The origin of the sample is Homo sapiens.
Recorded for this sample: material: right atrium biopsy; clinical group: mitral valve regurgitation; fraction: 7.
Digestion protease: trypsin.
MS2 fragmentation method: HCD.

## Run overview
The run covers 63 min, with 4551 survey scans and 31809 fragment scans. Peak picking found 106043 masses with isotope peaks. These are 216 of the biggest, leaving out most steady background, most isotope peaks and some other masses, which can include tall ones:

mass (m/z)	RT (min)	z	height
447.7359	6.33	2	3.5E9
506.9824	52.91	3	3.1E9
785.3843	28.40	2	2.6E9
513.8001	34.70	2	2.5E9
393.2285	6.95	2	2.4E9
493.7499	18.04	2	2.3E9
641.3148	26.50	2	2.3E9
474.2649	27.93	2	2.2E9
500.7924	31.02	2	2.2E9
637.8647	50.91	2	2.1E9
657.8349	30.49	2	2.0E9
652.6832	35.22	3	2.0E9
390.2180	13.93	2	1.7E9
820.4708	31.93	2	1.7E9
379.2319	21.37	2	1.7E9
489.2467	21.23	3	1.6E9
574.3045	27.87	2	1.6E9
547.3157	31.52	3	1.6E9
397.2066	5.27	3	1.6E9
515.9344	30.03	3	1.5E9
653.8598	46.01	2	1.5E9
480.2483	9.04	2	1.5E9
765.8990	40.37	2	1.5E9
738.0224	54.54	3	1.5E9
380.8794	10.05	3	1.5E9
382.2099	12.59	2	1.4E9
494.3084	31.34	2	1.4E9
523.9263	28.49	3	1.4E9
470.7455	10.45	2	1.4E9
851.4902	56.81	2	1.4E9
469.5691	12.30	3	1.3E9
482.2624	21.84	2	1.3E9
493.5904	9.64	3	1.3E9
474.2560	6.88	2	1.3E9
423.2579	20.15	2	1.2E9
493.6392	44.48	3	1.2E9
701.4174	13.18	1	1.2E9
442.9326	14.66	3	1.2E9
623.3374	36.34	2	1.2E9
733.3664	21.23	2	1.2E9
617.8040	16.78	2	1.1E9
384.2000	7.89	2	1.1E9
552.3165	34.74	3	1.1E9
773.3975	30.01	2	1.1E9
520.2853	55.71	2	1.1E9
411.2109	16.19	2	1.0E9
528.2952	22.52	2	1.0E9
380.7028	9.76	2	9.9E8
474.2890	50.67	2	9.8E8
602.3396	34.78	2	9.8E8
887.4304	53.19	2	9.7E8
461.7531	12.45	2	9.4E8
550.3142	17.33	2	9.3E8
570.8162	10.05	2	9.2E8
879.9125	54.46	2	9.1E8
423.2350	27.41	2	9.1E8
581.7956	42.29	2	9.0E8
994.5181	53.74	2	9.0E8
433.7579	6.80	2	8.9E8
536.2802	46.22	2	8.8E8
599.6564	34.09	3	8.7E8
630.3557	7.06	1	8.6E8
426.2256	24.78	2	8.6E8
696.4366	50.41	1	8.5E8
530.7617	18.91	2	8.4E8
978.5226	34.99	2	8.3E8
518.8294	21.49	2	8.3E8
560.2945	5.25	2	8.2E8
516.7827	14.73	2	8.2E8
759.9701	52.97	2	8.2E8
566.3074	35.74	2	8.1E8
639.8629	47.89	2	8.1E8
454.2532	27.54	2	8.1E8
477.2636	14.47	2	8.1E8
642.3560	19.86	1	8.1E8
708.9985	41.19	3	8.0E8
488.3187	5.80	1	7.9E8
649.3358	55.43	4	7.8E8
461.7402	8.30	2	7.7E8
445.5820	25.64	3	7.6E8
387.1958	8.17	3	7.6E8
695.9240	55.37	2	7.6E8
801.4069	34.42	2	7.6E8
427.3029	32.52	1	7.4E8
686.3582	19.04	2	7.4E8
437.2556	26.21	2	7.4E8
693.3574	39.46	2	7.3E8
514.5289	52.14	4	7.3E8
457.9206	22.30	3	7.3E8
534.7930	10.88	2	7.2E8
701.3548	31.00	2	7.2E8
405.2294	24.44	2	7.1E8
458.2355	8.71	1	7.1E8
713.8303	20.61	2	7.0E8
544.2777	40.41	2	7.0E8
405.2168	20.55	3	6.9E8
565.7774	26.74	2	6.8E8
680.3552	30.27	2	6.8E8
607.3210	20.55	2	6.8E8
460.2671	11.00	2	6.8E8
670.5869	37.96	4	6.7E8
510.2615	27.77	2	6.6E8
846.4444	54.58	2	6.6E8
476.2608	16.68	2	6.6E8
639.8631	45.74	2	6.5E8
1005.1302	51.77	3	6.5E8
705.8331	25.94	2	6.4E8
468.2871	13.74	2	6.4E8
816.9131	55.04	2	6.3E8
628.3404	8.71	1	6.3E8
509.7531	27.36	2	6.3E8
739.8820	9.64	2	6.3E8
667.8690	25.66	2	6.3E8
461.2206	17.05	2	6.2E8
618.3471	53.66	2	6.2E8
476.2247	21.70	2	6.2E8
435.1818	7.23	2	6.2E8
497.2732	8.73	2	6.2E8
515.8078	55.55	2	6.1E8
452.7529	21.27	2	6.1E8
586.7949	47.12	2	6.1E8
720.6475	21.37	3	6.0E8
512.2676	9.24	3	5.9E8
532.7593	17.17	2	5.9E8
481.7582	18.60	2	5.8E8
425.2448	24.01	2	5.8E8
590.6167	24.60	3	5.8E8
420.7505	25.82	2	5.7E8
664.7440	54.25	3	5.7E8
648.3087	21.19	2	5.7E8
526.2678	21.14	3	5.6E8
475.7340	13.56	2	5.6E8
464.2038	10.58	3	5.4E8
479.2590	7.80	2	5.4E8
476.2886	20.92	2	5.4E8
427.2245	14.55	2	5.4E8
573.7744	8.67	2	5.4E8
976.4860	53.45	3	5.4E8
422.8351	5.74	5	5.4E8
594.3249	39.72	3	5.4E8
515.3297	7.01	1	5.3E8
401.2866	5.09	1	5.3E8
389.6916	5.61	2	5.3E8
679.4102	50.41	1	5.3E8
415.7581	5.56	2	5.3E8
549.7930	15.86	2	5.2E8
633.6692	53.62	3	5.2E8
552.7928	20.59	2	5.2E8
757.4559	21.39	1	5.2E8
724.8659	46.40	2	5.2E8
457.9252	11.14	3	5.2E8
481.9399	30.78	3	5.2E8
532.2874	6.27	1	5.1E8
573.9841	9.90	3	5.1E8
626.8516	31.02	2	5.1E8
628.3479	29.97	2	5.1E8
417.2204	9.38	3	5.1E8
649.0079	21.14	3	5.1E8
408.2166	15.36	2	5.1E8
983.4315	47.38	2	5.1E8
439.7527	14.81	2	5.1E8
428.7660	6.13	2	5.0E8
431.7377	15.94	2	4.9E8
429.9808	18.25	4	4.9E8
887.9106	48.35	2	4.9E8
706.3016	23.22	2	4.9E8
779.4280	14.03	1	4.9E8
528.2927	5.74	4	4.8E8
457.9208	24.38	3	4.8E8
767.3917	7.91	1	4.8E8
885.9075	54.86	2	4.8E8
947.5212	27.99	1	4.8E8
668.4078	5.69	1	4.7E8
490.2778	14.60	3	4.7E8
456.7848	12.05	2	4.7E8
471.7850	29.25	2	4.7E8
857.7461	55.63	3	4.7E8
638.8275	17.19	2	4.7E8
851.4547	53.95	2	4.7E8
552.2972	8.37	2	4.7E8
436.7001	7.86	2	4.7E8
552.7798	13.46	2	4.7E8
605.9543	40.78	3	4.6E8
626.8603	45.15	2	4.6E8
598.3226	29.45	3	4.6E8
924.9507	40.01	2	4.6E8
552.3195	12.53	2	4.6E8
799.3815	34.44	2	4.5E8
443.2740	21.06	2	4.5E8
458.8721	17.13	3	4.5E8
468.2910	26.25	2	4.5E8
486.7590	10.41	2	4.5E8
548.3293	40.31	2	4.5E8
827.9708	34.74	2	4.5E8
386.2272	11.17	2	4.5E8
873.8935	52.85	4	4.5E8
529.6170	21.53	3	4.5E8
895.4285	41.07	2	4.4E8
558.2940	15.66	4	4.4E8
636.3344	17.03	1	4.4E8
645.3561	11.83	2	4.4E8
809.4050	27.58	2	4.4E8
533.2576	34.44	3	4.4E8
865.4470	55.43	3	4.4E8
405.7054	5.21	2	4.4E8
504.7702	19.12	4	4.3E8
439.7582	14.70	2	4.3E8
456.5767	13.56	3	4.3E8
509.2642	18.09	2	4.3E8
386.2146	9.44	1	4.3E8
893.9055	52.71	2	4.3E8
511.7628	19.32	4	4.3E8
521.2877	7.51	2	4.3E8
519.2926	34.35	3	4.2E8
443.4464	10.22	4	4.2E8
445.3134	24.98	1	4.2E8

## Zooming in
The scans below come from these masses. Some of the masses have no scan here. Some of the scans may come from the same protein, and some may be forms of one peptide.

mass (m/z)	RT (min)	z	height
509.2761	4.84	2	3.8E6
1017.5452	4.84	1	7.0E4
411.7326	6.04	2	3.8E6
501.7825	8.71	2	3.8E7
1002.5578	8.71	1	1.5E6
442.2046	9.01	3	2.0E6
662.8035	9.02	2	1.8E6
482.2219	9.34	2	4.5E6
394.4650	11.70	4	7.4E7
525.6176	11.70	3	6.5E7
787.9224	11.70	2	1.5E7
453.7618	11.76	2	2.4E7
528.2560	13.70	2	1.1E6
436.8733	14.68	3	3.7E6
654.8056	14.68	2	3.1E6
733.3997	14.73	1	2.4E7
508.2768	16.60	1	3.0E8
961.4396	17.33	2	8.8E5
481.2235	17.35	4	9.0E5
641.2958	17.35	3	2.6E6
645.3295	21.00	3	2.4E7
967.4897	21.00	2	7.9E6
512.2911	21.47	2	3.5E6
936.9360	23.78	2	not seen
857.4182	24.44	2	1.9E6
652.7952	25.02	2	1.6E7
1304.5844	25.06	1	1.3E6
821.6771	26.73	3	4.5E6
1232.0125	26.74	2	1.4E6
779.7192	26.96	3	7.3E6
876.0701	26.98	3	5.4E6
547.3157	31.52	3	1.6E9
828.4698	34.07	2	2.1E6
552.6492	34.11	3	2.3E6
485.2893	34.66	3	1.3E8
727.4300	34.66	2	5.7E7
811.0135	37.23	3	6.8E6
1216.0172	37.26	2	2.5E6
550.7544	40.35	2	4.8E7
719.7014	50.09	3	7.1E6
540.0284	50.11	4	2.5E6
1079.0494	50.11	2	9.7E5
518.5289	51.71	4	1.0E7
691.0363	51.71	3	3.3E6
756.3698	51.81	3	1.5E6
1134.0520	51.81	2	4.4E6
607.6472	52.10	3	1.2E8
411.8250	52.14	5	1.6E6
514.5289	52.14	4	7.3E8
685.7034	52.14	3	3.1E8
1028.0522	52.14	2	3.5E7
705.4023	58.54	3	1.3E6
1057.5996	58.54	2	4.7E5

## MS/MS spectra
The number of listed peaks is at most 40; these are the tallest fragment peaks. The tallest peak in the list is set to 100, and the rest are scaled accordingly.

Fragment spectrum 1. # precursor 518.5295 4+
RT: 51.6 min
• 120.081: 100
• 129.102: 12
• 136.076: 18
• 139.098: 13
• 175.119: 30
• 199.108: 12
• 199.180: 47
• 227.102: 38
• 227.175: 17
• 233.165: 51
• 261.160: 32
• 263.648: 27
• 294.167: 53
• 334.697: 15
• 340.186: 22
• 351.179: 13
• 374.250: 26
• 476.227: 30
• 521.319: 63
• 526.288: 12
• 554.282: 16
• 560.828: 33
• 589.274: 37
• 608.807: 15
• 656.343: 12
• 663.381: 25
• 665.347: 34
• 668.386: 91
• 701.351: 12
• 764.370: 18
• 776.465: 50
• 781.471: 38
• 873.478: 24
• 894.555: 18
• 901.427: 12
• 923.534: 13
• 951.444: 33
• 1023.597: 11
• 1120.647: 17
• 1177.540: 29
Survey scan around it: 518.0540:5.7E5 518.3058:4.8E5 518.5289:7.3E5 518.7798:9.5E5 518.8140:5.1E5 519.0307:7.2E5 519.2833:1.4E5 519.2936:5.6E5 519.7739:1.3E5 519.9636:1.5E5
Peaks accounted for: nothing assigned
Proposed sequence: not identified

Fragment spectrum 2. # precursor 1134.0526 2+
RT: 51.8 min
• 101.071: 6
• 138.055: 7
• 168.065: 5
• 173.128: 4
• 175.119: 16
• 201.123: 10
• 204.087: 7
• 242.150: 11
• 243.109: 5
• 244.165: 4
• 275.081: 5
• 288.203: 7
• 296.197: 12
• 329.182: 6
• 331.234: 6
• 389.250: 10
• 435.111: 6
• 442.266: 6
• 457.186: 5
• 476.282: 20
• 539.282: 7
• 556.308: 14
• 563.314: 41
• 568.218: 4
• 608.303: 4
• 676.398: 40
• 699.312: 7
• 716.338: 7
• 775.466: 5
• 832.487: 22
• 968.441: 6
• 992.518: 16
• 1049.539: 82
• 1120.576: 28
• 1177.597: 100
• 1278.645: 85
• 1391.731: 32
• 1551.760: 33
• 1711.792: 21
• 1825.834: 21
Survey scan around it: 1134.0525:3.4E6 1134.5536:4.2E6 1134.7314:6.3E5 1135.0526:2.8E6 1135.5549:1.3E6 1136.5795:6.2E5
Peaks accounted for: y12 at 1177.597; y13 at 1278.645; y10 at 1049.539; y5 at 563.314; y6 at 676.398; y15 at 1551.760; y14 at 1391.731; y11 at 1120.576; y8 at 832.487; y16 at 1711.792; y17 at 1825.834; y4 at 476.282; y1 at 175.119; y9 at 992.518; b5 at 556.308; b3-18 at 296.197; int. LQ at 242.150; y3 at 389.250; b2 at 201.123; b6-17 at 699.312; y2 at 288.203; b6 at 716.338; b5-17 at 539.282; y18-18^2+ at 968.441; int. SLQ at 329.182; b4 at 442.266; int. NC[+57.0215]C[+57.0215] at 435.111; imm(Q) at 101.071; y7 at 775.466; int. QN at 243.109; int. NC[+57.0215] at 275.081; a2 at 173.128
Proposed sequence: LSLQNC[+57.0215]C[+57.0215]LTGAGC[+57.0215]GVLSSTLR
Match confidence: 99%
Other candidates: none close
From: Ribonuclease inhibitor (RNH1, P13489)

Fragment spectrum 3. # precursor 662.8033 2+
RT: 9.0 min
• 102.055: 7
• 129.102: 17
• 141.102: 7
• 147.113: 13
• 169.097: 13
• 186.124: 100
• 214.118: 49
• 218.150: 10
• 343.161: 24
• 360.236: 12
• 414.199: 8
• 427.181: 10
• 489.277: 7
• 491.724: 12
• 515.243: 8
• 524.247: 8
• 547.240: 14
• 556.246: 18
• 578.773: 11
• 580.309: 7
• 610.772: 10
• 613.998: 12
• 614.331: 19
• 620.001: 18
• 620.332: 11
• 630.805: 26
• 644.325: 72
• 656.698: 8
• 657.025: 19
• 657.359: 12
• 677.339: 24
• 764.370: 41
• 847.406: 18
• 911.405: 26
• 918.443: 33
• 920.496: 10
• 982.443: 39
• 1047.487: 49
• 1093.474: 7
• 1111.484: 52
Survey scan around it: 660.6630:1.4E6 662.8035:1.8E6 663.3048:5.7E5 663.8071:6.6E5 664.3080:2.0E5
Peaks accounted for: a2 at 186.124; y10 at 1111.484; y10-64 at 1047.487; b2 at 214.118; y7 at 764.370; y9 at 982.443; y9-64 at 918.443; precursor-64^2+ at 630.805; y8 at 911.405; b3 at 343.161; y6 at 677.339; y10^2+ at 556.246; y8-64 at 847.406; y1-18 at 129.102; y10-18^2+ at 547.240; y1 at 147.113; y9^2+ at 491.724; y3 at 360.236; y10-64^2+ at 524.247; b4 at 414.199; imm(E) at 102.055; y10-18 at 1093.474; y4 at 489.277
Proposed sequence: NVEAM[+15.9949]SGMEGRK
Match confidence: 99%
Other candidates: none close
From: Troponin I, slow skeletal muscle (TNNI1, P19237)

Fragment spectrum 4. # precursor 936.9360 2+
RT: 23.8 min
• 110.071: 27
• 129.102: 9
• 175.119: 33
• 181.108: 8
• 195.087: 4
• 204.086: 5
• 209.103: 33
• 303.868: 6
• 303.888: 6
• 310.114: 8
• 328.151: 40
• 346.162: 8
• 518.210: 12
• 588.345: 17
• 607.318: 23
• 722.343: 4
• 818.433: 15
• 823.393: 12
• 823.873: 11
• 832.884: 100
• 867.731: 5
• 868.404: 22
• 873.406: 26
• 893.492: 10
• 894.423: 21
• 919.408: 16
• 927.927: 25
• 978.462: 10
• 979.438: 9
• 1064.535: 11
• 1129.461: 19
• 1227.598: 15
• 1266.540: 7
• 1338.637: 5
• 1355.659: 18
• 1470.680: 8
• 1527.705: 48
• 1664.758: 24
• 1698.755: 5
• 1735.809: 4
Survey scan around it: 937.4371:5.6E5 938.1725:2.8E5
Peaks accounted for: y14^2+ at 832.884; y13 at 1527.705; b3-18 at 328.151; y1 at 175.119; b2 at 209.103; imm(H) at 110.071; precursor-18^2+ at 927.927; y14 at 1664.758; y5 at 607.318; y15^2+ at 868.404; y8 at 894.423; y11 at 1355.659; y10 at 1227.598; y7 at 823.393; b5 at 518.210; y14-18^2+ at 823.873; y9 at 1064.535; b8 at 979.438; a2 at 181.108; y12 at 1470.680; b3 at 346.162; int. HGD at 310.114; b11 at 1266.540; y11-17 at 1338.637; b15 at 1698.755; y6 at 722.343; y15 at 1735.809; int. HG at 195.087
Proposed sequence: HAHGDQYK[+42.0106]ATDFVADR
Match confidence: 90%
Other candidates: none close
From: Isocitrate dehydrogenase [NADP], mitochondrial (IDH2, P48735)

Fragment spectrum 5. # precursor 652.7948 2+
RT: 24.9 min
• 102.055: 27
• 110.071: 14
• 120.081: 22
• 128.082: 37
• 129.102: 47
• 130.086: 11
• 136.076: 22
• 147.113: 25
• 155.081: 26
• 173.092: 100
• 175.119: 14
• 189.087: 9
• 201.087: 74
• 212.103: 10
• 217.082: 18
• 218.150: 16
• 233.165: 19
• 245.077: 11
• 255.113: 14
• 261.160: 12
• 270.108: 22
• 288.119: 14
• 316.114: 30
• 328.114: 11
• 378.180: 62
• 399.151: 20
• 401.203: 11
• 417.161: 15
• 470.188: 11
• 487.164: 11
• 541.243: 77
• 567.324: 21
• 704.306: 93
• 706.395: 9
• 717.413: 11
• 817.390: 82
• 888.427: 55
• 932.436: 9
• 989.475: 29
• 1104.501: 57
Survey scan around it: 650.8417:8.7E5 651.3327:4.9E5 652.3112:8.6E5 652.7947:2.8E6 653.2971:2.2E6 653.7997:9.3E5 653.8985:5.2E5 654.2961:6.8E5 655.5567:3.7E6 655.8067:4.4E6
Peaks accounted for: a2 at 173.092; y5 at 704.306; y6 at 817.390; y4 at 541.243; b2 at 201.087; y3 at 378.180; y9 at 1104.501; y7 at 888.427; y1-18 at 129.102; b3 at 316.114; y8 at 989.475; imm(E) at 102.055; y1 at 147.113; imm(Y) at 136.076; b4-18 at 399.151; int. DT at 217.082; y2 at 218.150; b4 at 417.161; a3 at 288.119; int. YYC[+57.0215] at 487.164; y1-17 at 130.086; int. ED at 245.077; int. DTAL at 401.203; b5-18 at 470.188; int. DT-28 at 189.087
Proposed sequence: AEDTALYYC[+57.0215]AK
Match confidence: 99%
Other candidates: none close
From: Immunoglobulin heavy variable 3-43D (IGHV3-43D, P0DP04) (or a close relative)

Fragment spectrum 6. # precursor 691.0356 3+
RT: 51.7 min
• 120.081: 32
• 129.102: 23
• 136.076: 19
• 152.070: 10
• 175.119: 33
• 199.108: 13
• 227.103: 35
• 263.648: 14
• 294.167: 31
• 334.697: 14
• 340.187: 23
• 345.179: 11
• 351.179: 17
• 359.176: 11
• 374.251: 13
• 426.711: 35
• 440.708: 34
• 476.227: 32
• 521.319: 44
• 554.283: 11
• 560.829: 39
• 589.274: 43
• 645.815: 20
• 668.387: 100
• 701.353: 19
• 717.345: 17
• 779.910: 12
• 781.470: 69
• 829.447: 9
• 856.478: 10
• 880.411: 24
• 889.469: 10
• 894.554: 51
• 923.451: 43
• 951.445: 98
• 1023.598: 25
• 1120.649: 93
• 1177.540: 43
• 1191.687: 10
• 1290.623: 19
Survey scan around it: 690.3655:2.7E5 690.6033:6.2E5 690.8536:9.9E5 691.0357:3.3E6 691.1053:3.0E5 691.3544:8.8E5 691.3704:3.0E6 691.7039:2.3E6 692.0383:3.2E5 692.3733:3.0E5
Peaks accounted for: y5 at 668.387; b7 at 951.445; y9 at 1120.649; y6 at 781.470; y7 at 894.554; y4 at 521.319; a7 at 923.451; b9 at 1177.540; b9^2+ at 589.274; y9^2+ at 560.829; int. PE at 227.103; b6^2+ at 440.708; y1 at 175.119; imm(F) at 120.081; b7^2+ at 476.227; b2 at 294.167; y8 at 1023.598; b6 at 880.411; int. PEL at 340.187; b10^2+ at 645.815; imm(Y) at 136.076; b10 at 1290.623; b5 at 717.345; y5^2+ at 334.697; int. PE-28 at 199.108; y3 at 374.251; b5^2+ at 359.176; y14^2+ at 889.469; y10 at 1191.687
Proposed sequence: RHP[+15.9949]YFYAPELLFFAKR
Match confidence: 50%
Other candidates: none close
From: Albumin (ALB, P02768), if the peptide is right

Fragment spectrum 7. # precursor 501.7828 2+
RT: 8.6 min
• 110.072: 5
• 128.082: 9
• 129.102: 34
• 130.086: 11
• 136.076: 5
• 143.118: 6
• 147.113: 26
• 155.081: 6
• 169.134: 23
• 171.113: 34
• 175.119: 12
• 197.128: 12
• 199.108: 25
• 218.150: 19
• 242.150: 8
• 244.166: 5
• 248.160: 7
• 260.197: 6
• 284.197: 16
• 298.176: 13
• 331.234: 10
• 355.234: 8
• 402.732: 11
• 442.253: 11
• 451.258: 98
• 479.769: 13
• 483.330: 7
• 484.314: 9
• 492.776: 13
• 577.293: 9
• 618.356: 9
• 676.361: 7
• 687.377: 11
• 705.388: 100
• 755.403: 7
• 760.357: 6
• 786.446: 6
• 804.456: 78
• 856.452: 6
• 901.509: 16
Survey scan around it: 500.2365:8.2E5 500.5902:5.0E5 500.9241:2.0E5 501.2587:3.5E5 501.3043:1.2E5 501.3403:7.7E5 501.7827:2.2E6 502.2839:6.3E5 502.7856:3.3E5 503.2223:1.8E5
Peaks accounted for: y6 at 705.388; y8^2+ at 451.258; y7 at 804.456; a2 at 171.113; y1-18 at 129.102; y1 at 147.113; b2 at 199.108; int. PV-28 at 169.134; y8 at 901.509; b3 at 298.176; precursor-18^2+ at 492.776; int. PV at 197.128; y6-18 at 687.377; y1-17 at 130.086; y7^2+ at 402.732; y8-18^2+ at 442.253; y5 at 618.356; b7 at 755.403; y2 at 248.160; y7-18 at 786.446; b8 at 856.452
Proposed sequence: TPVSDRVTK
Match confidence: 99%
Other candidates: none close
From: Albumin (ALB, P02768)

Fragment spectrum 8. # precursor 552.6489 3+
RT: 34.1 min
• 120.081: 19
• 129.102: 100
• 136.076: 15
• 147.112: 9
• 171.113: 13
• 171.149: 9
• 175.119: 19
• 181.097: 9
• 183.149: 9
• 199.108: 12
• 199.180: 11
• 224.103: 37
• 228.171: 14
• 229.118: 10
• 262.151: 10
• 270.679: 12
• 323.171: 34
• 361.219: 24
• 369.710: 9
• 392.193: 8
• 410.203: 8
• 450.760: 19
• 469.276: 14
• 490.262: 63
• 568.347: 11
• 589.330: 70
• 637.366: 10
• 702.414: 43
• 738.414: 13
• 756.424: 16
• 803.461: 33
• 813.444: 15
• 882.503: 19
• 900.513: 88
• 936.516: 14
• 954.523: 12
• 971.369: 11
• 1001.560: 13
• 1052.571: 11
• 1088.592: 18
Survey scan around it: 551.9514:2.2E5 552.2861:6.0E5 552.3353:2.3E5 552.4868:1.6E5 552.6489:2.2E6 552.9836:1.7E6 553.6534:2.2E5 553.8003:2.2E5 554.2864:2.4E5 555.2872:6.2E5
Peaks accounted for: y8 at 900.513; y5 at 589.330; y4 at 490.262; y6 at 702.414; y7 at 803.461; y3 at 361.219; y8-18 at 882.503; y1 at 175.119; y8^2+ at 450.760; y10 at 1088.592; b7 at 756.424; b2 at 228.171; b9-18 at 936.516; b4 at 469.276; b3^2+ at 171.113; b7-18 at 738.414; y9 at 1001.560; int. TP at 199.108; b9 at 954.523; b5 at 568.347; int. VE at 229.118; y2 at 262.151; b6-18 at 637.366; int. TP-18 at 181.097; b7-18^2+ at 369.710
Proposed sequence: KVP[+15.9949]QVSTPTLVEVSR
Match confidence: 90%
Other candidates: none close
From: Albumin (ALB, P02768)

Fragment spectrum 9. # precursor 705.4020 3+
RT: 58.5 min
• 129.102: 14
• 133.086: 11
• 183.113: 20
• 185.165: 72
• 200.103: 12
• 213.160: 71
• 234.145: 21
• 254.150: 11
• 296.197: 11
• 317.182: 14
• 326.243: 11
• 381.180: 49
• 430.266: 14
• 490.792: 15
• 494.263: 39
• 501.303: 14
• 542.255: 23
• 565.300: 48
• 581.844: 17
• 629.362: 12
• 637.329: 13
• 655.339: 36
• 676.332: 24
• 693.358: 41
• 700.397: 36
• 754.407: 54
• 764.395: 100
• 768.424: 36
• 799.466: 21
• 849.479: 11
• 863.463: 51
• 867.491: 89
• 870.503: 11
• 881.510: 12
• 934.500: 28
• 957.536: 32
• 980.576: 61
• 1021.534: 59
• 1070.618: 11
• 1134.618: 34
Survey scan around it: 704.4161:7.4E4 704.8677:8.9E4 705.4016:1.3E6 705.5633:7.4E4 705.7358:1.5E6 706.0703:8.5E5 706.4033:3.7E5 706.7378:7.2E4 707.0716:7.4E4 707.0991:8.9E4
Peaks accounted for: y7 at 764.395; b10 at 867.491; a2 at 185.165; b2 at 213.160; b11 at 980.576; y10 at 1021.534; b9 at 754.407; y8 at 863.463; y3 at 381.180; y5 at 565.300; y6 at 693.358; y4 at 494.263; y7-64 at 700.397; y11 at 1134.618; y10-64 at 957.536; y9 at 934.500; y6-17 at 676.332; y2 at 234.145; y8-64 at 799.466; y1-18 at 129.102; y5-64 at 501.303; y3-64 at 317.182; y4-64 at 430.266; int. AQ at 200.103; y6-64 at 629.362; b3 at 326.243; y9-64 at 870.503; y11-64 at 1070.618; b10-18 at 849.479
Proposed sequence: LVIGGAGGELIISAVAQAIM[+15.9949]SK
Match confidence: 99%
Other candidates: none close
From: Glutathione hydrolase 5 proenzyme (GGT5, P36269)

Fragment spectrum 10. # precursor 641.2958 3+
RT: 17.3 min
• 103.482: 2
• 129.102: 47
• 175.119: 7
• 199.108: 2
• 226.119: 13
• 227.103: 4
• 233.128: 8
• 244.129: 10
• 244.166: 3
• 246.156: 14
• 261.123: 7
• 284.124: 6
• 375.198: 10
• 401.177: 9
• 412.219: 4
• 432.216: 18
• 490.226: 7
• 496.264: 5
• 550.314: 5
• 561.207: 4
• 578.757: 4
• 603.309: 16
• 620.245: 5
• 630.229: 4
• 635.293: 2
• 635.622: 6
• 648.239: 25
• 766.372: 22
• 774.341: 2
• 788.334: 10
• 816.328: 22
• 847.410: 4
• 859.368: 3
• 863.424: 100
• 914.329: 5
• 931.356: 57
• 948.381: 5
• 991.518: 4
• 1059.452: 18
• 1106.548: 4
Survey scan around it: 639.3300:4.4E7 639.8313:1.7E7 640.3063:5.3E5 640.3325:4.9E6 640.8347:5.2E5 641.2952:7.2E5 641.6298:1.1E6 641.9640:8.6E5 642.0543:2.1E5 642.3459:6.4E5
Peaks accounted for: y7 at 863.424; b8 at 931.356; b5 at 648.239; b7 at 816.328; y6 at 766.372; b9 at 1059.452; y7^2+ at 432.216; y5 at 603.309; y2 at 246.156; int. DK at 244.129; a7 at 788.334; y3 at 375.198; b3 at 401.177; int. PY-28 at 233.128; int. PY at 261.123; y1 at 175.119; y4 at 490.226; int. PAD at 284.124; precursor-17^3+ at 635.622; y8^2+ at 496.264; a5 at 620.245; b8-17 at 914.329; b5-18 at 630.229; int. PADK at 412.219; y9 at 1106.548; b4 at 561.207; b10^2+ at 578.757; y8 at 991.518; precursor-18^3+ at 635.293; b13^2+ at 774.341
Proposed sequence: REDC[+57.0215]SPADKPYIDEAR
Match confidence: 99%
Other candidates: none close
From: Carboxymethylenebutenolidase homolog (CMBL, Q96DG6)

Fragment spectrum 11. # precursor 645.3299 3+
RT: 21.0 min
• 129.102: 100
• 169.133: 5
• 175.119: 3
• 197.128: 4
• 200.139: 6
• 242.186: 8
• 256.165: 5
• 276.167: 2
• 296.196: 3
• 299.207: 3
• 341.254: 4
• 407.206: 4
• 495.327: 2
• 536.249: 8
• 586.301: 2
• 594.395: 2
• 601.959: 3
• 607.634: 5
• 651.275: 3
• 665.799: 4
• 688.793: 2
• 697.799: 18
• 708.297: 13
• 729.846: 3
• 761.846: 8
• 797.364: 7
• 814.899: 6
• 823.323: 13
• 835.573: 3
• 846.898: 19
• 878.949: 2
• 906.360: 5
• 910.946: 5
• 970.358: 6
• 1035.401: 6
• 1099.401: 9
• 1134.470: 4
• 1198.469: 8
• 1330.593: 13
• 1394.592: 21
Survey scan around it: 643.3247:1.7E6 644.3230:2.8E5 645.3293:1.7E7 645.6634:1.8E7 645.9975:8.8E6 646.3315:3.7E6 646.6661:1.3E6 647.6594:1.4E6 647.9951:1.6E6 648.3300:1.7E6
Peaks accounted for: y12 at 1394.592; y15^2+ at 846.898; y12^2+ at 697.799; y7 at 823.323; y6 at 708.297; y12-64 at 1330.593; y9 at 1099.401; y13^2+ at 761.846; y4 at 536.249; y10 at 1198.469; b2 at 242.186; y14^2+ at 797.364; int. AK at 200.139; y8 at 970.358; y15-64^2+ at 814.899; y9-64 at 1035.401; y16^3+ at 607.634; y16^2+ at 910.946; int. PV-28 at 169.133; y8-64 at 906.360; int. PV at 197.128; b3 at 341.254; y12-64^2+ at 665.799; y10-64 at 1134.470; y3 at 407.206; int. PVV at 296.196; int. KVA at 299.207; y13-64^2+ at 729.846; b8 at 835.573; y1 at 175.119; y5 at 651.275; y16-64^2+ at 878.949; y2 at 276.167; y12-18^2+ at 688.793
Proposed sequence: IKVAKPVVEM[+15.9949]DGDEMTR
Match confidence: 99%
Other candidates: none close
From: Isocitrate dehydrogenase [NADP], mitochondrial (IDH2, P48735)

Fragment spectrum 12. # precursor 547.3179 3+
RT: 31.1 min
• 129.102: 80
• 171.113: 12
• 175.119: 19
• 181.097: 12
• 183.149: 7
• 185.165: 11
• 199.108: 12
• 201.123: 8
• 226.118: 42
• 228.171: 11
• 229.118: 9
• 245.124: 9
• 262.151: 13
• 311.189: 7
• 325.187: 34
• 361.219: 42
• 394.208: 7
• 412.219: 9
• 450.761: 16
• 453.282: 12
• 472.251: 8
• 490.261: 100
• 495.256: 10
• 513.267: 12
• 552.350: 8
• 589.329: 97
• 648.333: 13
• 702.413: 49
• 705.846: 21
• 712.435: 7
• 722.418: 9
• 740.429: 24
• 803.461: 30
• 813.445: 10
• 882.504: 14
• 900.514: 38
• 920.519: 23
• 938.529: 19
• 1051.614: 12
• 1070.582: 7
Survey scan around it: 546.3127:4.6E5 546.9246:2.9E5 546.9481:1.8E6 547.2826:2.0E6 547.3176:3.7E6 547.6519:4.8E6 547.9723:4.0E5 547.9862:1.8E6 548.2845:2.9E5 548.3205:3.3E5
Compared with scan 8, the neutral mass is about 15.99 Da lighter. Recurring here: that scan's y2, y3, y4, y5, y6, y7, y8 and y8^2+. Moved by the same mass: scan 8's b4 to 453.282, b5 to 552.350, b7 to 740.429, b9 to 938.529.
Peaks accounted for: y4 at 490.261; y5 at 589.329; y6 at 702.413; y3 at 361.219; int. PQ at 226.118; y8 at 900.514; int. VPQ at 325.187; y7 at 803.461; b7 at 740.429; b9-18 at 920.519; b9 at 938.529; y1 at 175.119; y8^2+ at 450.761; y8-18 at 882.504; y2 at 262.151; b10 at 1051.614; int. TP-28 at 171.113; int. PQVST at 513.267; b4 at 453.282; int. TP at 199.108; int. TP-18 at 181.097; b2 at 228.171; b7-18 at 722.418; int. PQVS at 412.219; y2-17 at 245.124; int. VE at 229.118; b5 at 552.350; y4-18 at 472.251; int. VE-28 at 201.123; b6-18^2+ at 311.189; y10-18 at 1070.582; a7 at 712.435
Proposed sequence: KVPQVSTPTLVEVSR
Match confidence: 99%
Other candidates: none close
From: Albumin (ALB, P02768)

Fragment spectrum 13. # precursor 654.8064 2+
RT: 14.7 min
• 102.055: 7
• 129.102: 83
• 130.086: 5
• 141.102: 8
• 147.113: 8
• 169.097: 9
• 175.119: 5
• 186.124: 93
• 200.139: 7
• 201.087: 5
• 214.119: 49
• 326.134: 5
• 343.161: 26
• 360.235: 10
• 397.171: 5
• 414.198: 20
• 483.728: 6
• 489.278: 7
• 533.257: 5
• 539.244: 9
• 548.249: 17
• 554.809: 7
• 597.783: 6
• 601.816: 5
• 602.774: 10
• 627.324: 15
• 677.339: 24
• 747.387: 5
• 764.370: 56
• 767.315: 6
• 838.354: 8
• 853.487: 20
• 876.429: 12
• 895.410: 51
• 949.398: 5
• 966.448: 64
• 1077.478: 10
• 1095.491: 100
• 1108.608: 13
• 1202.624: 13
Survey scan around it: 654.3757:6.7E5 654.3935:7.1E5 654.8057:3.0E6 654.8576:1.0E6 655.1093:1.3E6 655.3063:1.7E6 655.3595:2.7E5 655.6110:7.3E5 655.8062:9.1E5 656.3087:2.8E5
Relative to scan 3, the neutral mass is about 15.99 Da lighter. Recurring here: scan 3's b2, b3, b4, y1, y3, y4, y6 and y7. Moved by the same mass, divided by the ion's charge: scan 3's y8 to 895.410, y9 to 966.448, y9^2+ to 483.728, y10 to 1095.491, y10^2+ to 548.249.
Peaks accounted for: y10 at 1095.491; a2 at 186.124; y1-18 at 129.102; y9 at 966.448; y7 at 764.370; y8 at 895.410; b2 at 214.119; b3 at 343.161; y6 at 677.339; b4 at 414.198; y10^2+ at 548.249; y3 at 360.235; y10-18 at 1077.478; y10-18^2+ at 539.244; y1 at 147.113; imm(E) at 102.055; y4 at 489.278; y11^2+ at 597.783; y9^2+ at 483.728; y1-17 at 130.086; int. EA at 201.087; b4-17 at 397.171; b3-17 at 326.134
Proposed sequence: NVEAMSGMEGRK
Match confidence: 99%
Other candidates: none close
From: Troponin I, slow skeletal muscle (TNNI1, P19237)

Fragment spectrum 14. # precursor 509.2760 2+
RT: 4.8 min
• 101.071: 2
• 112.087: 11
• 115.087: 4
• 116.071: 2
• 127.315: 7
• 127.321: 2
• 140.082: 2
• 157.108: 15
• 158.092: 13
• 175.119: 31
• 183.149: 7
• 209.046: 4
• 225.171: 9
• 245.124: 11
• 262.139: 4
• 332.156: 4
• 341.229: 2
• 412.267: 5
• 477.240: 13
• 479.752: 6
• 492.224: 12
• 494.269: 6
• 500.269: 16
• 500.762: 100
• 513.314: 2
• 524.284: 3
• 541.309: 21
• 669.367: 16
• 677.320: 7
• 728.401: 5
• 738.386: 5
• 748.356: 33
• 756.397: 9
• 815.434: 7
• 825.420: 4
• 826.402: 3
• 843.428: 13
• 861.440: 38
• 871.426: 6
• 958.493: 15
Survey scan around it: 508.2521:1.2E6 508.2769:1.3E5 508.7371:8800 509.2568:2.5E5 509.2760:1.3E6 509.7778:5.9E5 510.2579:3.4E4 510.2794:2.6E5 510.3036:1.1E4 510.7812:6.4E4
Peaks accounted for: precursor-17^2+ at 500.762; y8 at 861.440; y7 at 748.356; y1 at 175.119; b5 at 541.309; precursor-18^2+ at 500.269; b6 at 669.367; y1-18 at 157.108; y4 at 477.240; y1-17 at 158.092; b8 at 843.428; imm(R-17) at 112.087; y2-17 at 245.124; b7 at 756.397; a8 at 815.434; y6 at 677.320; b4 at 412.267; a7 at 728.401; b7-18 at 738.386; y3-17 at 332.156; b8-18 at 825.420; b5-17 at 524.284; b8-17 at 826.402; a5 at 513.314; b3 at 341.229; imm(Q) at 101.071
Proposed sequence: RIAAEQSSR
Match confidence: 99%
Other candidates: none close
From: Isoform 2 of Dolichyl-diphosphooligosaccharide--protein glycosyltransferase subunit 2 (RPN2, P04844-2)

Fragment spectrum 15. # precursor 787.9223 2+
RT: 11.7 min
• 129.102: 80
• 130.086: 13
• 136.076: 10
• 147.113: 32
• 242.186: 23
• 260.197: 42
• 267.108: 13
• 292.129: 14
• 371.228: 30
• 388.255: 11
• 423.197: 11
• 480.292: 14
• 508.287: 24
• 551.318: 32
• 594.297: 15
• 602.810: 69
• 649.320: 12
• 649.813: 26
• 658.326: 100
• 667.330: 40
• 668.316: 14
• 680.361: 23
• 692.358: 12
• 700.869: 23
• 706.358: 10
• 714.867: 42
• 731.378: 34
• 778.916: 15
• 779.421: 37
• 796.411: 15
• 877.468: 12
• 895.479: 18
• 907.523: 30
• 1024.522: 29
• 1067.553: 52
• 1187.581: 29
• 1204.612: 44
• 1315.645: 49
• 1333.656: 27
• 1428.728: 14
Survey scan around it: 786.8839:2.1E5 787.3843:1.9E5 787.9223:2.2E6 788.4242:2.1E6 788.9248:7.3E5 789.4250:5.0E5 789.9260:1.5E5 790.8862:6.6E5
Peaks accounted for: b10^2+ at 658.326; y1-18 at 129.102; y9^2+ at 602.810; y8 at 1067.553; b10 at 1315.645; y9 at 1204.612; y2 at 260.197; b11^2+ at 714.867; y10^2+ at 667.330; y11^2+ at 731.378; y4 at 551.318; y1 at 147.113; b3 at 371.228; y7 at 907.523; b9 at 1187.581; b8 at 1024.522; y10 at 1333.656; b10-17^2+ at 649.813; b4 at 508.287; y5 at 680.361; b2 at 242.186; b7 at 895.479; precursor-18^2+ at 778.916; b6 at 796.411; b9^2+ at 594.297; b5 at 668.316; int. YQ at 292.129; a4 at 480.292; b11 at 1428.728; int. EH at 267.108; y1-17 at 130.086; b10-18^2+ at 649.320; b7-18 at 877.468; y3 at 388.255; imm(Y) at 136.076; b11-17^2+ at 706.358
Proposed sequence: LKEHC[+57.0215]KVEYQIK
Match confidence: 99%
Other candidates: none close
From: Carboxymethylenebutenolidase homolog (CMBL, Q96DG6)

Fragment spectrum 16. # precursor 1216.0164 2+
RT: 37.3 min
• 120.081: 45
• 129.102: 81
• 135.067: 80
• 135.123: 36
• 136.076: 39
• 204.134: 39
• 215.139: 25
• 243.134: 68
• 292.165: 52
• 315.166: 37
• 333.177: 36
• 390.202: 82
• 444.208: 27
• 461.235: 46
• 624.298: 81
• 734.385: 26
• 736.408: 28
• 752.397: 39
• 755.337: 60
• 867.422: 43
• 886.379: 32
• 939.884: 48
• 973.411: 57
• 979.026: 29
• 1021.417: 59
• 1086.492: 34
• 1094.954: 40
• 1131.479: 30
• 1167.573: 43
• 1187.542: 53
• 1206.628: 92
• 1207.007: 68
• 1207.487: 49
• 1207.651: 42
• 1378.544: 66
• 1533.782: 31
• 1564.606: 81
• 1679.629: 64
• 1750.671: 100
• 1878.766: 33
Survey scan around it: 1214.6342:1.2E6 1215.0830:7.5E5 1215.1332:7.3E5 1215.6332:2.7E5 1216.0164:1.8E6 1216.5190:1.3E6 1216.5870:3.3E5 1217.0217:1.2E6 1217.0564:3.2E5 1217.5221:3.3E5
Peaks accounted for: y16 at 1750.671; b3 at 390.202; y5 at 624.298; y1-18 at 129.102; y14 at 1564.606; precursor-18^2+ at 1207.007; b2 at 243.134; y12 at 1378.544; y15 at 1679.629; y6 at 755.337; y18^2+ at 1021.417; y8 at 973.411; int. YK at 292.165; y17^2+ at 939.884; y4 at 461.235; imm(F) at 120.081; b7 at 867.422; y19^2+ at 1094.954; b6 at 752.397; imm(Y) at 136.076; y2 at 204.134; y3-18 at 315.166; y3 at 333.177; y17 at 1878.766; y7 at 886.379; y10 at 1131.479; y4-17 at 444.208; b6-18 at 734.385; a2 at 215.139
Proposed sequence: ELFYKADGESC[+57.0215]SASMMYQEGK
Match confidence: 99%
Other candidates: none close
From: Antithrombin-III (SERPINC1, P01008)

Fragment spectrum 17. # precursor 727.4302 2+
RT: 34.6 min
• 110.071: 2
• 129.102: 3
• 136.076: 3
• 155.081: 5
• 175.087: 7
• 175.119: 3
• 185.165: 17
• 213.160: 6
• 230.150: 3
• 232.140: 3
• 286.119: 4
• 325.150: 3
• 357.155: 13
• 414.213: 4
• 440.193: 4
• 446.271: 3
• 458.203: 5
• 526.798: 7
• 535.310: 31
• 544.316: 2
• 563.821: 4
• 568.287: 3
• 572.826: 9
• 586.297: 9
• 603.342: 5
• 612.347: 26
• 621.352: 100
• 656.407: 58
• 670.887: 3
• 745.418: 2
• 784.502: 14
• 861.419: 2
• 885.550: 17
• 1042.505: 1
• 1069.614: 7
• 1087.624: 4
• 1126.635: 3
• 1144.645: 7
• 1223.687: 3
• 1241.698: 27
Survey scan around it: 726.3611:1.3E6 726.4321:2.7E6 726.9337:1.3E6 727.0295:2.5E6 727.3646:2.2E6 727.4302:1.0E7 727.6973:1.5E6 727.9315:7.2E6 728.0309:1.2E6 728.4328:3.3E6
Peaks accounted for: y11^2+ at 621.352; y6 at 656.407; y9-18^2+ at 535.310; y11 at 1241.698; y11-18^2+ at 612.347; y8 at 885.550; a2 at 185.165; y7 at 784.502; int. PGW[+15.9949] at 357.155; y10^2+ at 572.826; int. PGW[+15.9949]TK at 586.297; y10 at 1144.645; y9-18 at 1069.614; b2 at 213.160; int. PGW[+15.9949]T at 458.203; int. PG at 155.081; y9 at 1087.624; y10-18^2+ at 563.821; y10-18 at 1126.635; y4 at 446.271; y12^2+ at 670.887; y1 at 175.119; y11-18 at 1223.687; y2 at 232.140; int. TK at 230.150; y9^2+ at 544.316
Proposed sequence: LVPGW[+15.9949]TKPITIGR
Match confidence: 90%
Other candidates: none close
From: Isocitrate dehydrogenase [NADP], mitochondrial (IDH2, P48735)

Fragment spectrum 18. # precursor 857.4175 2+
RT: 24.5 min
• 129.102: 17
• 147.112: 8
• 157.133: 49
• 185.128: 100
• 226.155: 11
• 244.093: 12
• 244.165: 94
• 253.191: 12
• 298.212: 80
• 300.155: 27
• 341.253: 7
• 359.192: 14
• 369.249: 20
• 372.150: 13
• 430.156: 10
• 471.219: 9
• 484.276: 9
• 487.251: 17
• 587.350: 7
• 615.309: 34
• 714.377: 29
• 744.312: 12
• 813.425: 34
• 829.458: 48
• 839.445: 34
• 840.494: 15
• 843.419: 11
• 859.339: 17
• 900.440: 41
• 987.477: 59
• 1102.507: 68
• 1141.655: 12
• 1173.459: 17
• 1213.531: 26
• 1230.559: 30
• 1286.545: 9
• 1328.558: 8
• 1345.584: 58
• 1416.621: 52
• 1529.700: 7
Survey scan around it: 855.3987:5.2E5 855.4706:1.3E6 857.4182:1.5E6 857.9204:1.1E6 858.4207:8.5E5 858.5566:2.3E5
Peaks accounted for: b2 at 185.128; y2 at 244.165; b3 at 298.212; y10 at 1102.507; y9 at 987.477; y12 at 1345.584; y13 at 1416.621; a2 at 157.133; y8 at 900.440; y5 at 615.309; y11 at 1230.559; y6 at 714.377; int. LAN[+0.9840] at 300.155; y11-17 at 1213.531; b4 at 369.249; y4 at 487.251; y1-18 at 129.102; y3 at 359.192; int. QQD at 372.150; int. N[+0.9840]Q at 244.093; y7 at 843.419; y2-18 at 226.155; int. AN[+0.9840]QD at 430.156; int. VQQD at 471.219; b5 at 484.276; y1 at 147.112; y12-17 at 1328.558; y14 at 1529.700; a4 at 341.253
Proposed sequence: ALLAN[+0.9840]QDSGEVQQDPK
Match confidence: 99%
Other candidates: none close
From: Serine--tRNA ligase, mitochondrial (SARS2, Q9NP81)

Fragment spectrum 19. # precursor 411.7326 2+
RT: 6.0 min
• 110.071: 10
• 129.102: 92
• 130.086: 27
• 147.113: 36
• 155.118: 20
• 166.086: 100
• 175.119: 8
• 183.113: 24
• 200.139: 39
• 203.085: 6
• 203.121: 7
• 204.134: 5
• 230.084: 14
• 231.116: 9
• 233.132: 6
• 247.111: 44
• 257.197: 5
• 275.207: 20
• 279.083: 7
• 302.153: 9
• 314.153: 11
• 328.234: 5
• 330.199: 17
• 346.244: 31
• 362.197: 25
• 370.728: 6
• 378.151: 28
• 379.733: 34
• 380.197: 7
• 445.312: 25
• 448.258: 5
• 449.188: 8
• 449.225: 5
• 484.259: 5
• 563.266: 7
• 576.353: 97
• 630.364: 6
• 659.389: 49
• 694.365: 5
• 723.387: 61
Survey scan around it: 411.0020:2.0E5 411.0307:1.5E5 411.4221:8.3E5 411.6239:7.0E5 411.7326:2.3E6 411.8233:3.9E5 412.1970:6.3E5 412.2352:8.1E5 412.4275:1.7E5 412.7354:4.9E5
Peaks accounted for: y5 at 576.353; y1-18 at 129.102; y6 at 723.387; y6-64 at 659.389; b2 at 247.111; int. AK at 200.139; y1 at 147.113; precursor-64^2+ at 379.733; y3 at 346.244; b3 at 378.151; y1-17 at 130.086; y6^2+ at 362.197; y4 at 445.312; b2-64 at 183.113; y2 at 275.207; y6-64^2+ at 330.199; b3-64 at 314.153; int. MVA at 302.153; int. MV at 231.116; int. M[+15.9949]MVA at 449.188; int. M[+15.9949]M at 279.083; int. MV-28 at 203.121; y2-18 at 257.197; b5-64 at 484.259; y3-18 at 328.234
Proposed sequence: VM[+15.9949]MVAKK
Match confidence: 99%
Other candidates: none close
From: Protein disulfide-isomerase A3 (PDIA3, P30101)

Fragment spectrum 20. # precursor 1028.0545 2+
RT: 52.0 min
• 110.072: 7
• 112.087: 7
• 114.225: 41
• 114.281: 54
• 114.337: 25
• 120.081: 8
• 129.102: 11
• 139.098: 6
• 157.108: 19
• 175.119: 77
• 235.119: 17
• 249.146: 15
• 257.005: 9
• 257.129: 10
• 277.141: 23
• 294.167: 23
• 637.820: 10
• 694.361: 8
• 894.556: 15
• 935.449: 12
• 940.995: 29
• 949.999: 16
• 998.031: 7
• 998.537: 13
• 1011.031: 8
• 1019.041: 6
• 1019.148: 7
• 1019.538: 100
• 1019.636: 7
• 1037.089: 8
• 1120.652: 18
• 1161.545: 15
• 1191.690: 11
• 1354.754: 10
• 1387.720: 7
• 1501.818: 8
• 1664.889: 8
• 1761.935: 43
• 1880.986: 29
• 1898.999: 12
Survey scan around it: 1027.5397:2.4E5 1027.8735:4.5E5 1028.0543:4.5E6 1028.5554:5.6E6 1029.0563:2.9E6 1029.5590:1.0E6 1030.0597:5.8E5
Peaks accounted for: precursor-17^2+ at 1019.538; y1 at 175.119; y14 at 1761.935; b15 at 1880.986; b15^2+ at 940.995; b2 at 294.167; b2-17 at 277.141; y1-18 at 157.108; y9 at 1120.652; int. HP at 235.119; y15^2+ at 949.999; y7 at 894.556; b9 at 1161.545; y15 at 1898.999; b7 at 935.449; y10 at 1191.690; y11 at 1354.754; b10^2+ at 637.820; y12 at 1501.818; b11^2+ at 694.361; y13 at 1664.889; imm(F) at 120.081; imm(H) at 110.072; b11 at 1387.720; imm(R-17) at 112.087; precursor-18^2+ at 1019.041
Proposed sequence: RHPYFYAPELLFFAKR
Match confidence: 99%
Other candidates: none close
From: Albumin (ALB, P02768)

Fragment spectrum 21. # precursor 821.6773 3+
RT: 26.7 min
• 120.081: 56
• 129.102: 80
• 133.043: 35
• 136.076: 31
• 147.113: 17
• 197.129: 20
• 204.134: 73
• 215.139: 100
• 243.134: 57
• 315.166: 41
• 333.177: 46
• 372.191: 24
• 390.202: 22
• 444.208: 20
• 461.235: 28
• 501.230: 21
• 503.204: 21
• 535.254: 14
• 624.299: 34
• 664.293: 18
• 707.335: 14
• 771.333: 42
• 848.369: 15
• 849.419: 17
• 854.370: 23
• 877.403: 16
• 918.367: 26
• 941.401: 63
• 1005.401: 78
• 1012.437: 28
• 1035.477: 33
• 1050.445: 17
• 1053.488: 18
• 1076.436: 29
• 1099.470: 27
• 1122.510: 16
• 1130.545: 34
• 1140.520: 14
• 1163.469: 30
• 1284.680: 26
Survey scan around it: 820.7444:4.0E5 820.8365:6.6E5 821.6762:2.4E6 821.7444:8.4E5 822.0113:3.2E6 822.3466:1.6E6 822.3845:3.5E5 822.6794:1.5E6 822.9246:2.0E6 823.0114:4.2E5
Compared with scan 16, this peptide measures about 31.99 Da heavier. Recurring here: that scan's b2, b3, y2, y3, y4 and y5. Moved by the same mass: that scan's y7 to 918.367, y8 to 1005.401, y10 to 1163.469.
Peaks accounted for: a2 at 215.139; y1-18 at 129.102; y8 at 1005.401; y2 at 204.134; y8-64 at 941.401; b2 at 243.134; imm(F) at 120.081; y3 at 333.177; y6 at 771.333; y3-18 at 315.166; imm(C(cam)) at 133.043; y5 at 624.299; b9-18 at 1035.477; imm(Y) at 136.076; y10 at 1163.469; y9 at 1076.436; y4 at 461.235; y9-64 at 1012.437; y10-64 at 1099.470; y7 at 918.367; b3-18 at 372.191; y7-64 at 854.370; b3 at 390.202; y8^2+ at 503.204; y4-17 at 444.208; b9 at 1053.488; b7-18 at 849.419; y1 at 147.113; b10-18 at 1122.510; b4-18 at 535.254; b10 at 1140.520; y6-64 at 707.335
Proposed sequence: ELFYKADGESC[+57.0215]SASM[+15.9949]M[+15.9949]YQEGK
Match confidence: 99%
Other candidates: none close
From: Antithrombin-III (SERPINC1, P01008)

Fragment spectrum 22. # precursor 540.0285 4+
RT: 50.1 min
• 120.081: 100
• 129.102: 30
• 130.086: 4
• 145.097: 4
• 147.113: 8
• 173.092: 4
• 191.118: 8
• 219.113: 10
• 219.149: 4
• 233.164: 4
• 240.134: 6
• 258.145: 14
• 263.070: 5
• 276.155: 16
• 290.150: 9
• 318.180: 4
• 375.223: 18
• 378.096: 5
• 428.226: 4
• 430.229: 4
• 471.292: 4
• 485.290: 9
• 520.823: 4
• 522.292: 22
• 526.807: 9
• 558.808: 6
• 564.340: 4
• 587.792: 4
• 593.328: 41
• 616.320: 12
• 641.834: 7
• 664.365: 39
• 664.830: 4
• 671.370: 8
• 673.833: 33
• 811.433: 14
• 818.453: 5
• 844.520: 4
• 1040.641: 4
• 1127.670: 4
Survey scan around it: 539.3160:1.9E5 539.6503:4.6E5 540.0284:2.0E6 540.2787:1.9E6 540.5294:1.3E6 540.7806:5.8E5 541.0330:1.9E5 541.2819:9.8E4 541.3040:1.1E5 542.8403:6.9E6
Peaks accounted for: imm(F) at 120.081; y5 at 593.328; y6 at 664.365; b12^2+ at 673.833; y1-18 at 129.102; y4 at 522.292; y3 at 375.223; y2 at 276.155; y7 at 811.433; y2-18 at 258.145; b11^2+ at 616.320; int. FA at 219.113; b9^2+ at 485.290; int. FAA at 290.150; int. FA-28 at 191.118; y1 at 147.113; b6 at 671.370; b10^2+ at 558.808; int. M[+15.9949]D at 263.070; int. M[+15.9949]DD at 378.096; a2 at 145.097; b4 at 430.229; b2 at 173.092; b12-18^2+ at 664.830; int. AFV at 318.180; y1-17 at 130.086
Proposed sequence: ATKEQLKAVM[+15.9949]DDFAAFVEK
Match confidence: 99%
Other candidates: none close
From: Albumin (ALB, P02768)

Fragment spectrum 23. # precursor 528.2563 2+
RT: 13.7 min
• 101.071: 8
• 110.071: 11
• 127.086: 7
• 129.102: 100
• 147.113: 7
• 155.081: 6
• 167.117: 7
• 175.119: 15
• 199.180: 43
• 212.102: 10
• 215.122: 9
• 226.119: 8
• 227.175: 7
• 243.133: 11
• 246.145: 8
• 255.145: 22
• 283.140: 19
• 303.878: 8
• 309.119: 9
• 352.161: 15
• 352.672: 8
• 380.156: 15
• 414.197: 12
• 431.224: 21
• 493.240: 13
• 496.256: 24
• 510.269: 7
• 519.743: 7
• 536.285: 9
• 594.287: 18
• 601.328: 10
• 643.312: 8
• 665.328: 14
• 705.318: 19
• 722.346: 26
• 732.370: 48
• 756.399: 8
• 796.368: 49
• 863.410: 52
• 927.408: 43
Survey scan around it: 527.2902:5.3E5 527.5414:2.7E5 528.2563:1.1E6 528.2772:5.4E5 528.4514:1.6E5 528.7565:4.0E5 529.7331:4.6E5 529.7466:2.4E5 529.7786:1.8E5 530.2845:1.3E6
Peaks accounted for: y7-64 at 863.410; y6 at 796.368; y6-64 at 732.370; y7 at 927.408; precursor-64^2+ at 496.256; y1 at 175.119; y5 at 665.328; y5-64 at 601.328; y4 at 536.285; precursor-17^2+ at 519.743
Proposed sequence: KMMEIM[+15.9949]TR
Match confidence: 99%
Other candidates: none close
From: Small ribosomal subunit protein eS1 (RPS3A, P61247)

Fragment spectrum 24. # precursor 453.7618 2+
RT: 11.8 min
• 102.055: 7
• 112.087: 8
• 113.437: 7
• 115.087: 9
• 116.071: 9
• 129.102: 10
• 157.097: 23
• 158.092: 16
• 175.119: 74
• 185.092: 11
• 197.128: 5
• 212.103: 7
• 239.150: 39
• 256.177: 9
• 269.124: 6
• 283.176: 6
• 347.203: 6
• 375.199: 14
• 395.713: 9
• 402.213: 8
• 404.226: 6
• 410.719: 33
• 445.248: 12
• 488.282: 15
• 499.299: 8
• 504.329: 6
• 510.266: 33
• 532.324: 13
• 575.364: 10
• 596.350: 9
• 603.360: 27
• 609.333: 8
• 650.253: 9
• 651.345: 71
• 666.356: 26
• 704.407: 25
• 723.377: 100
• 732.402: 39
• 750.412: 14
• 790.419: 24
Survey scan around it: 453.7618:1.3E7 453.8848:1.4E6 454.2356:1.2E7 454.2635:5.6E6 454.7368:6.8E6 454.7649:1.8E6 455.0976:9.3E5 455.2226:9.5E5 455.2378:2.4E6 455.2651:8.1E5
Peaks accounted for: y1 at 175.119; y5 at 651.345; b6 at 732.402; b2-17 at 239.150; b5 at 603.360; a6 at 704.407; y6-17 at 790.419; y1-17 at 158.092; y4 at 488.282; y3 at 375.199; b4 at 532.324; precursor-17^2+ at 445.248; a5 at 575.364; y6-17^2+ at 395.713; b2 at 256.177; imm(R-17) at 112.087; b3-17 at 402.213; imm(E) at 102.055; a4 at 504.329; y6^2+ at 404.226
Proposed sequence: VRYLAER
Match confidence: 99%
Other candidates: none close
From: Troponin I, slow skeletal muscle (TNNI1, P19237)

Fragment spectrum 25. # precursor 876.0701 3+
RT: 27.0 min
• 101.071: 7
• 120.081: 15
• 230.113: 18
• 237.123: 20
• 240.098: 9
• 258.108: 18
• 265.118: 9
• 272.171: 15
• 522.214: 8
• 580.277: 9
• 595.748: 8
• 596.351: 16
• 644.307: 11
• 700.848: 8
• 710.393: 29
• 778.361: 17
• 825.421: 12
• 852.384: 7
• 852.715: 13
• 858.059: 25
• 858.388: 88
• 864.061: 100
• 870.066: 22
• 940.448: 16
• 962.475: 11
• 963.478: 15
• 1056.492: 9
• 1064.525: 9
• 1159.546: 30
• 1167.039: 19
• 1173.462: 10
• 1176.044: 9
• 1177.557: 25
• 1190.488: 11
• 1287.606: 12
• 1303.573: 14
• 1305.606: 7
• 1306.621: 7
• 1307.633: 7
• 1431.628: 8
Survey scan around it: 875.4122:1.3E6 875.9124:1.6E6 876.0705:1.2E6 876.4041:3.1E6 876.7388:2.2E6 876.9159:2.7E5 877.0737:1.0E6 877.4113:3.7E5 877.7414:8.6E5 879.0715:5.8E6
Peaks accounted for: nothing assigned
Proposed sequence: no peptide assigned

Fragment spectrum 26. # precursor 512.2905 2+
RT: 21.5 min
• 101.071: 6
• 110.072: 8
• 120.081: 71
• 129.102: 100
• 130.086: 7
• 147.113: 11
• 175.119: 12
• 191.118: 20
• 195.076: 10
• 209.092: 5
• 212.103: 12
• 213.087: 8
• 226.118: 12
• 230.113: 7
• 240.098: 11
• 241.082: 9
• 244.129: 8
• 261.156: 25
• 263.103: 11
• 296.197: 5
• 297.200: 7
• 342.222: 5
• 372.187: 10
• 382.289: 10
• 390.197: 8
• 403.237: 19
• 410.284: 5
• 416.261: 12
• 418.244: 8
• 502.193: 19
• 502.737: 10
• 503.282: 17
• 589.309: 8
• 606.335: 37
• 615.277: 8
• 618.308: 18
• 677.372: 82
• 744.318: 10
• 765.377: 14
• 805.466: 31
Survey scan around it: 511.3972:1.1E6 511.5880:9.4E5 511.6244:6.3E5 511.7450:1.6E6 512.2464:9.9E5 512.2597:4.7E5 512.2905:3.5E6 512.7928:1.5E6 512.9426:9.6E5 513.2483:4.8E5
Peaks accounted for: y6 at 677.372; imm(F) at 120.081; y5 at 606.335; y7 at 805.466; a2 at 191.118; y7^2+ at 403.237; precursor-18^2+ at 503.282; y1 at 175.119; y4 at 416.261; b4 at 418.244; y5-17 at 589.309
Proposed sequence: AFKAW[+3.9949]AVAR
Match confidence: 90%
Other candidates: none close
From: Albumin (ALB, P02768)

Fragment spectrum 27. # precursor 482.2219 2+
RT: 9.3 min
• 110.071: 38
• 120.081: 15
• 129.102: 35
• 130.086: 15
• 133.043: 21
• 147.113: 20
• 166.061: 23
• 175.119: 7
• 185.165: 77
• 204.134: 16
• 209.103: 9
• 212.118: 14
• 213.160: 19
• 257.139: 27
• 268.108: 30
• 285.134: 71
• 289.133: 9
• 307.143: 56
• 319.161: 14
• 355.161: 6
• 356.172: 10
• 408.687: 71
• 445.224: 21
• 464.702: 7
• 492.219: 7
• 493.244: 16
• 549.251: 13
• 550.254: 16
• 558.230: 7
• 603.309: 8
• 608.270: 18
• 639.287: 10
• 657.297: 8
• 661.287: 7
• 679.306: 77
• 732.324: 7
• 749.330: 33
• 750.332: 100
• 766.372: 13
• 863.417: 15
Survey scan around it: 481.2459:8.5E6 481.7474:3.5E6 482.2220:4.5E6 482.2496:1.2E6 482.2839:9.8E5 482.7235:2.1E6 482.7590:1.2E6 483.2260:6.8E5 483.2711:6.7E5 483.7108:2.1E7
Peaks accounted for: y6 at 679.306; b2 at 285.134; y7^2+ at 408.687; y2 at 307.143; imm(H) at 110.071; y1-18 at 129.102; a2 at 257.139; imm(C(cam)) at 133.043; y1 at 147.113; y5 at 608.270; y4 at 493.244; y1-17 at 130.086; imm(F) at 120.081; b6-18 at 639.287; b3 at 356.172; y2-18 at 289.133; int. HA at 209.103; b6 at 657.297; b5 at 558.230
Proposed sequence: FHADSVC[+57.0215]K
Match confidence: 99%
Other candidates: none close
From: DET1- and DDB1-associated protein 1 (DDA1, Q9BW61)

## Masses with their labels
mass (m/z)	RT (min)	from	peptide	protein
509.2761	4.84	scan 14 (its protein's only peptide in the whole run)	RIAAEQSSR	RPN2 (rests on one peptide)
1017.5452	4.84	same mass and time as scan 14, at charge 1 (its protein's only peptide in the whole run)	RIAAEQSSR	RPN2 (rests on one peptide)
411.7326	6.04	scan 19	VM[+15.9949]MVAKK	PDIA3
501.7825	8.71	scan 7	TPVSDRVTK	ALB
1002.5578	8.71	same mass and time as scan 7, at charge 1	TPVSDRVTK	ALB
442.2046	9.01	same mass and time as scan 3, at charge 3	NVEAM[+15.9949]SGMEGRK	TNNI1
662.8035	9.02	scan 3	NVEAM[+15.9949]SGMEGRK	TNNI1
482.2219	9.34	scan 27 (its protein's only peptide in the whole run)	FHADSVC[+57.0215]K	DDA1 (rests on one peptide)
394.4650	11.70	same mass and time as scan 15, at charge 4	LKEHC[+57.0215]KVEYQIK	CMBL
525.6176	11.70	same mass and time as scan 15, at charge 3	LKEHC[+57.0215]KVEYQIK	CMBL
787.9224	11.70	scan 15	LKEHC[+57.0215]KVEYQIK	CMBL
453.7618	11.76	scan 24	VRYLAER	TNNI1
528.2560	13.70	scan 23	KMMEIM[+15.9949]TR	RPS3A
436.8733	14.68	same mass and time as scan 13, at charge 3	NVEAMSGMEGRK	TNNI1
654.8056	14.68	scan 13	NVEAMSGMEGRK	TNNI1
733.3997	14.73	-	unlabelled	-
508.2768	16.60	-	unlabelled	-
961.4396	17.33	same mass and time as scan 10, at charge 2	REDC[+57.0215]SPADKPYIDEAR	CMBL
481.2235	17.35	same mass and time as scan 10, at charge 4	REDC[+57.0215]SPADKPYIDEAR	CMBL
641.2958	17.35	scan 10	REDC[+57.0215]SPADKPYIDEAR	CMBL
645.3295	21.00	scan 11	IKVAKPVVEM[+15.9949]DGDEMTR	IDH2
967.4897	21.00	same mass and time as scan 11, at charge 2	IKVAKPVVEM[+15.9949]DGDEMTR	IDH2
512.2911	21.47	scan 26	AFKAW[+3.9949]AVAR	ALB
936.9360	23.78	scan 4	HAHGDQYK[+42.0106]ATDFVADR	IDH2
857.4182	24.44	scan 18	ALLAN[+0.9840]QDSGEVQQDPK	SARS2
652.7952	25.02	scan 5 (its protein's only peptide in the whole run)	AEDTALYYC[+57.0215]AK	IGHV3-43D (or a close relative) (rests on one peptide)
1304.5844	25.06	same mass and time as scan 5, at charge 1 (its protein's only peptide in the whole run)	AEDTALYYC[+57.0215]AK	IGHV3-43D (or a close relative) (rests on one peptide)
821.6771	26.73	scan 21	ELFYKADGESC[+57.0215]SASM[+15.9949]M[+15.9949]YQEGK	SERPINC1
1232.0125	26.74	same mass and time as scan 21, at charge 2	ELFYKADGESC[+57.0215]SASM[+15.9949]M[+15.9949]YQEGK	SERPINC1
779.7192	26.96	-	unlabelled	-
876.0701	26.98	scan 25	unlabelled	-
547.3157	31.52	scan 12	KVPQVSTPTLVEVSR	ALB
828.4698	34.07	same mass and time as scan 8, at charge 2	KVP[+15.9949]QVSTPTLVEVSR	ALB
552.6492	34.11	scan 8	KVP[+15.9949]QVSTPTLVEVSR	ALB
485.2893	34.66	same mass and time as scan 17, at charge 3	LVPGW[+15.9949]TKPITIGR	IDH2
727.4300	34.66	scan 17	LVPGW[+15.9949]TKPITIGR	IDH2
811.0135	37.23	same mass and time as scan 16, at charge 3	ELFYKADGESC[+57.0215]SASMMYQEGK	SERPINC1
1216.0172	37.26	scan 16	ELFYKADGESC[+57.0215]SASMMYQEGK	SERPINC1
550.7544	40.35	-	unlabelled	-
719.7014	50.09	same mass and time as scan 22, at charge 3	ATKEQLKAVM[+15.9949]DDFAAFVEK	ALB
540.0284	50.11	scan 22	ATKEQLKAVM[+15.9949]DDFAAFVEK	ALB
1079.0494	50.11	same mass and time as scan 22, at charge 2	ATKEQLKAVM[+15.9949]DDFAAFVEK	ALB
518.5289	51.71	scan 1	unlabelled	-
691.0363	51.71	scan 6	RHP[+15.9949]YFYAPELLFFAKR (uncertain)	ALB, if the peptide is right
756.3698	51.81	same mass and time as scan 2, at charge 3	LSLQNC[+57.0215]C[+57.0215]LTGAGC[+57.0215]GVLSSTLR	RNH1
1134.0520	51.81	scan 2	LSLQNC[+57.0215]C[+57.0215]LTGAGC[+57.0215]GVLSSTLR	RNH1
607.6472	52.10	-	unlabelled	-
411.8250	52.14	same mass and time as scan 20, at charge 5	RHPYFYAPELLFFAKR	ALB
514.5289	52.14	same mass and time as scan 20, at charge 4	RHPYFYAPELLFFAKR	ALB
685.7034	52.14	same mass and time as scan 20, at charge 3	RHPYFYAPELLFFAKR	ALB
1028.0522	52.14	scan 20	RHPYFYAPELLFFAKR	ALB
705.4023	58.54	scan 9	LVIGGAGGELIISAVAQAIM[+15.9949]SK	GGT5
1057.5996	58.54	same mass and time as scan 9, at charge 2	LVIGGAGGELIISAVAQAIM[+15.9949]SK	GGT5

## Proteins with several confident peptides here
- Scans 3, 13 and 24: 2 peptides of Troponin I, slow skeletal muscle (TNNI1, P19237). These scans cover residues 42-48 and 164-175 of its 187 residues.
- Scans 4, 11 and 17: 3 peptides of Isocitrate dehydrogenase [NADP], mitochondrial (IDH2, P48735). These scans cover residues 44-60 and 160-188 of its 452 residues.
- Scans 7, 8, 12, 20, 22 and 26: 5 peptides of Albumin (ALB, P02768). These scans cover residues 169-184, 234-242, 438-452, 491-499 and 563-581 of its 609 residues. Scan 6 may belong here too.
- Scans 10 and 15: 2 peptides of Carboxymethylenebutenolidase homolog (CMBL, Q96DG6). These scans cover residues 194-205 and 219-234 of its 245 residues.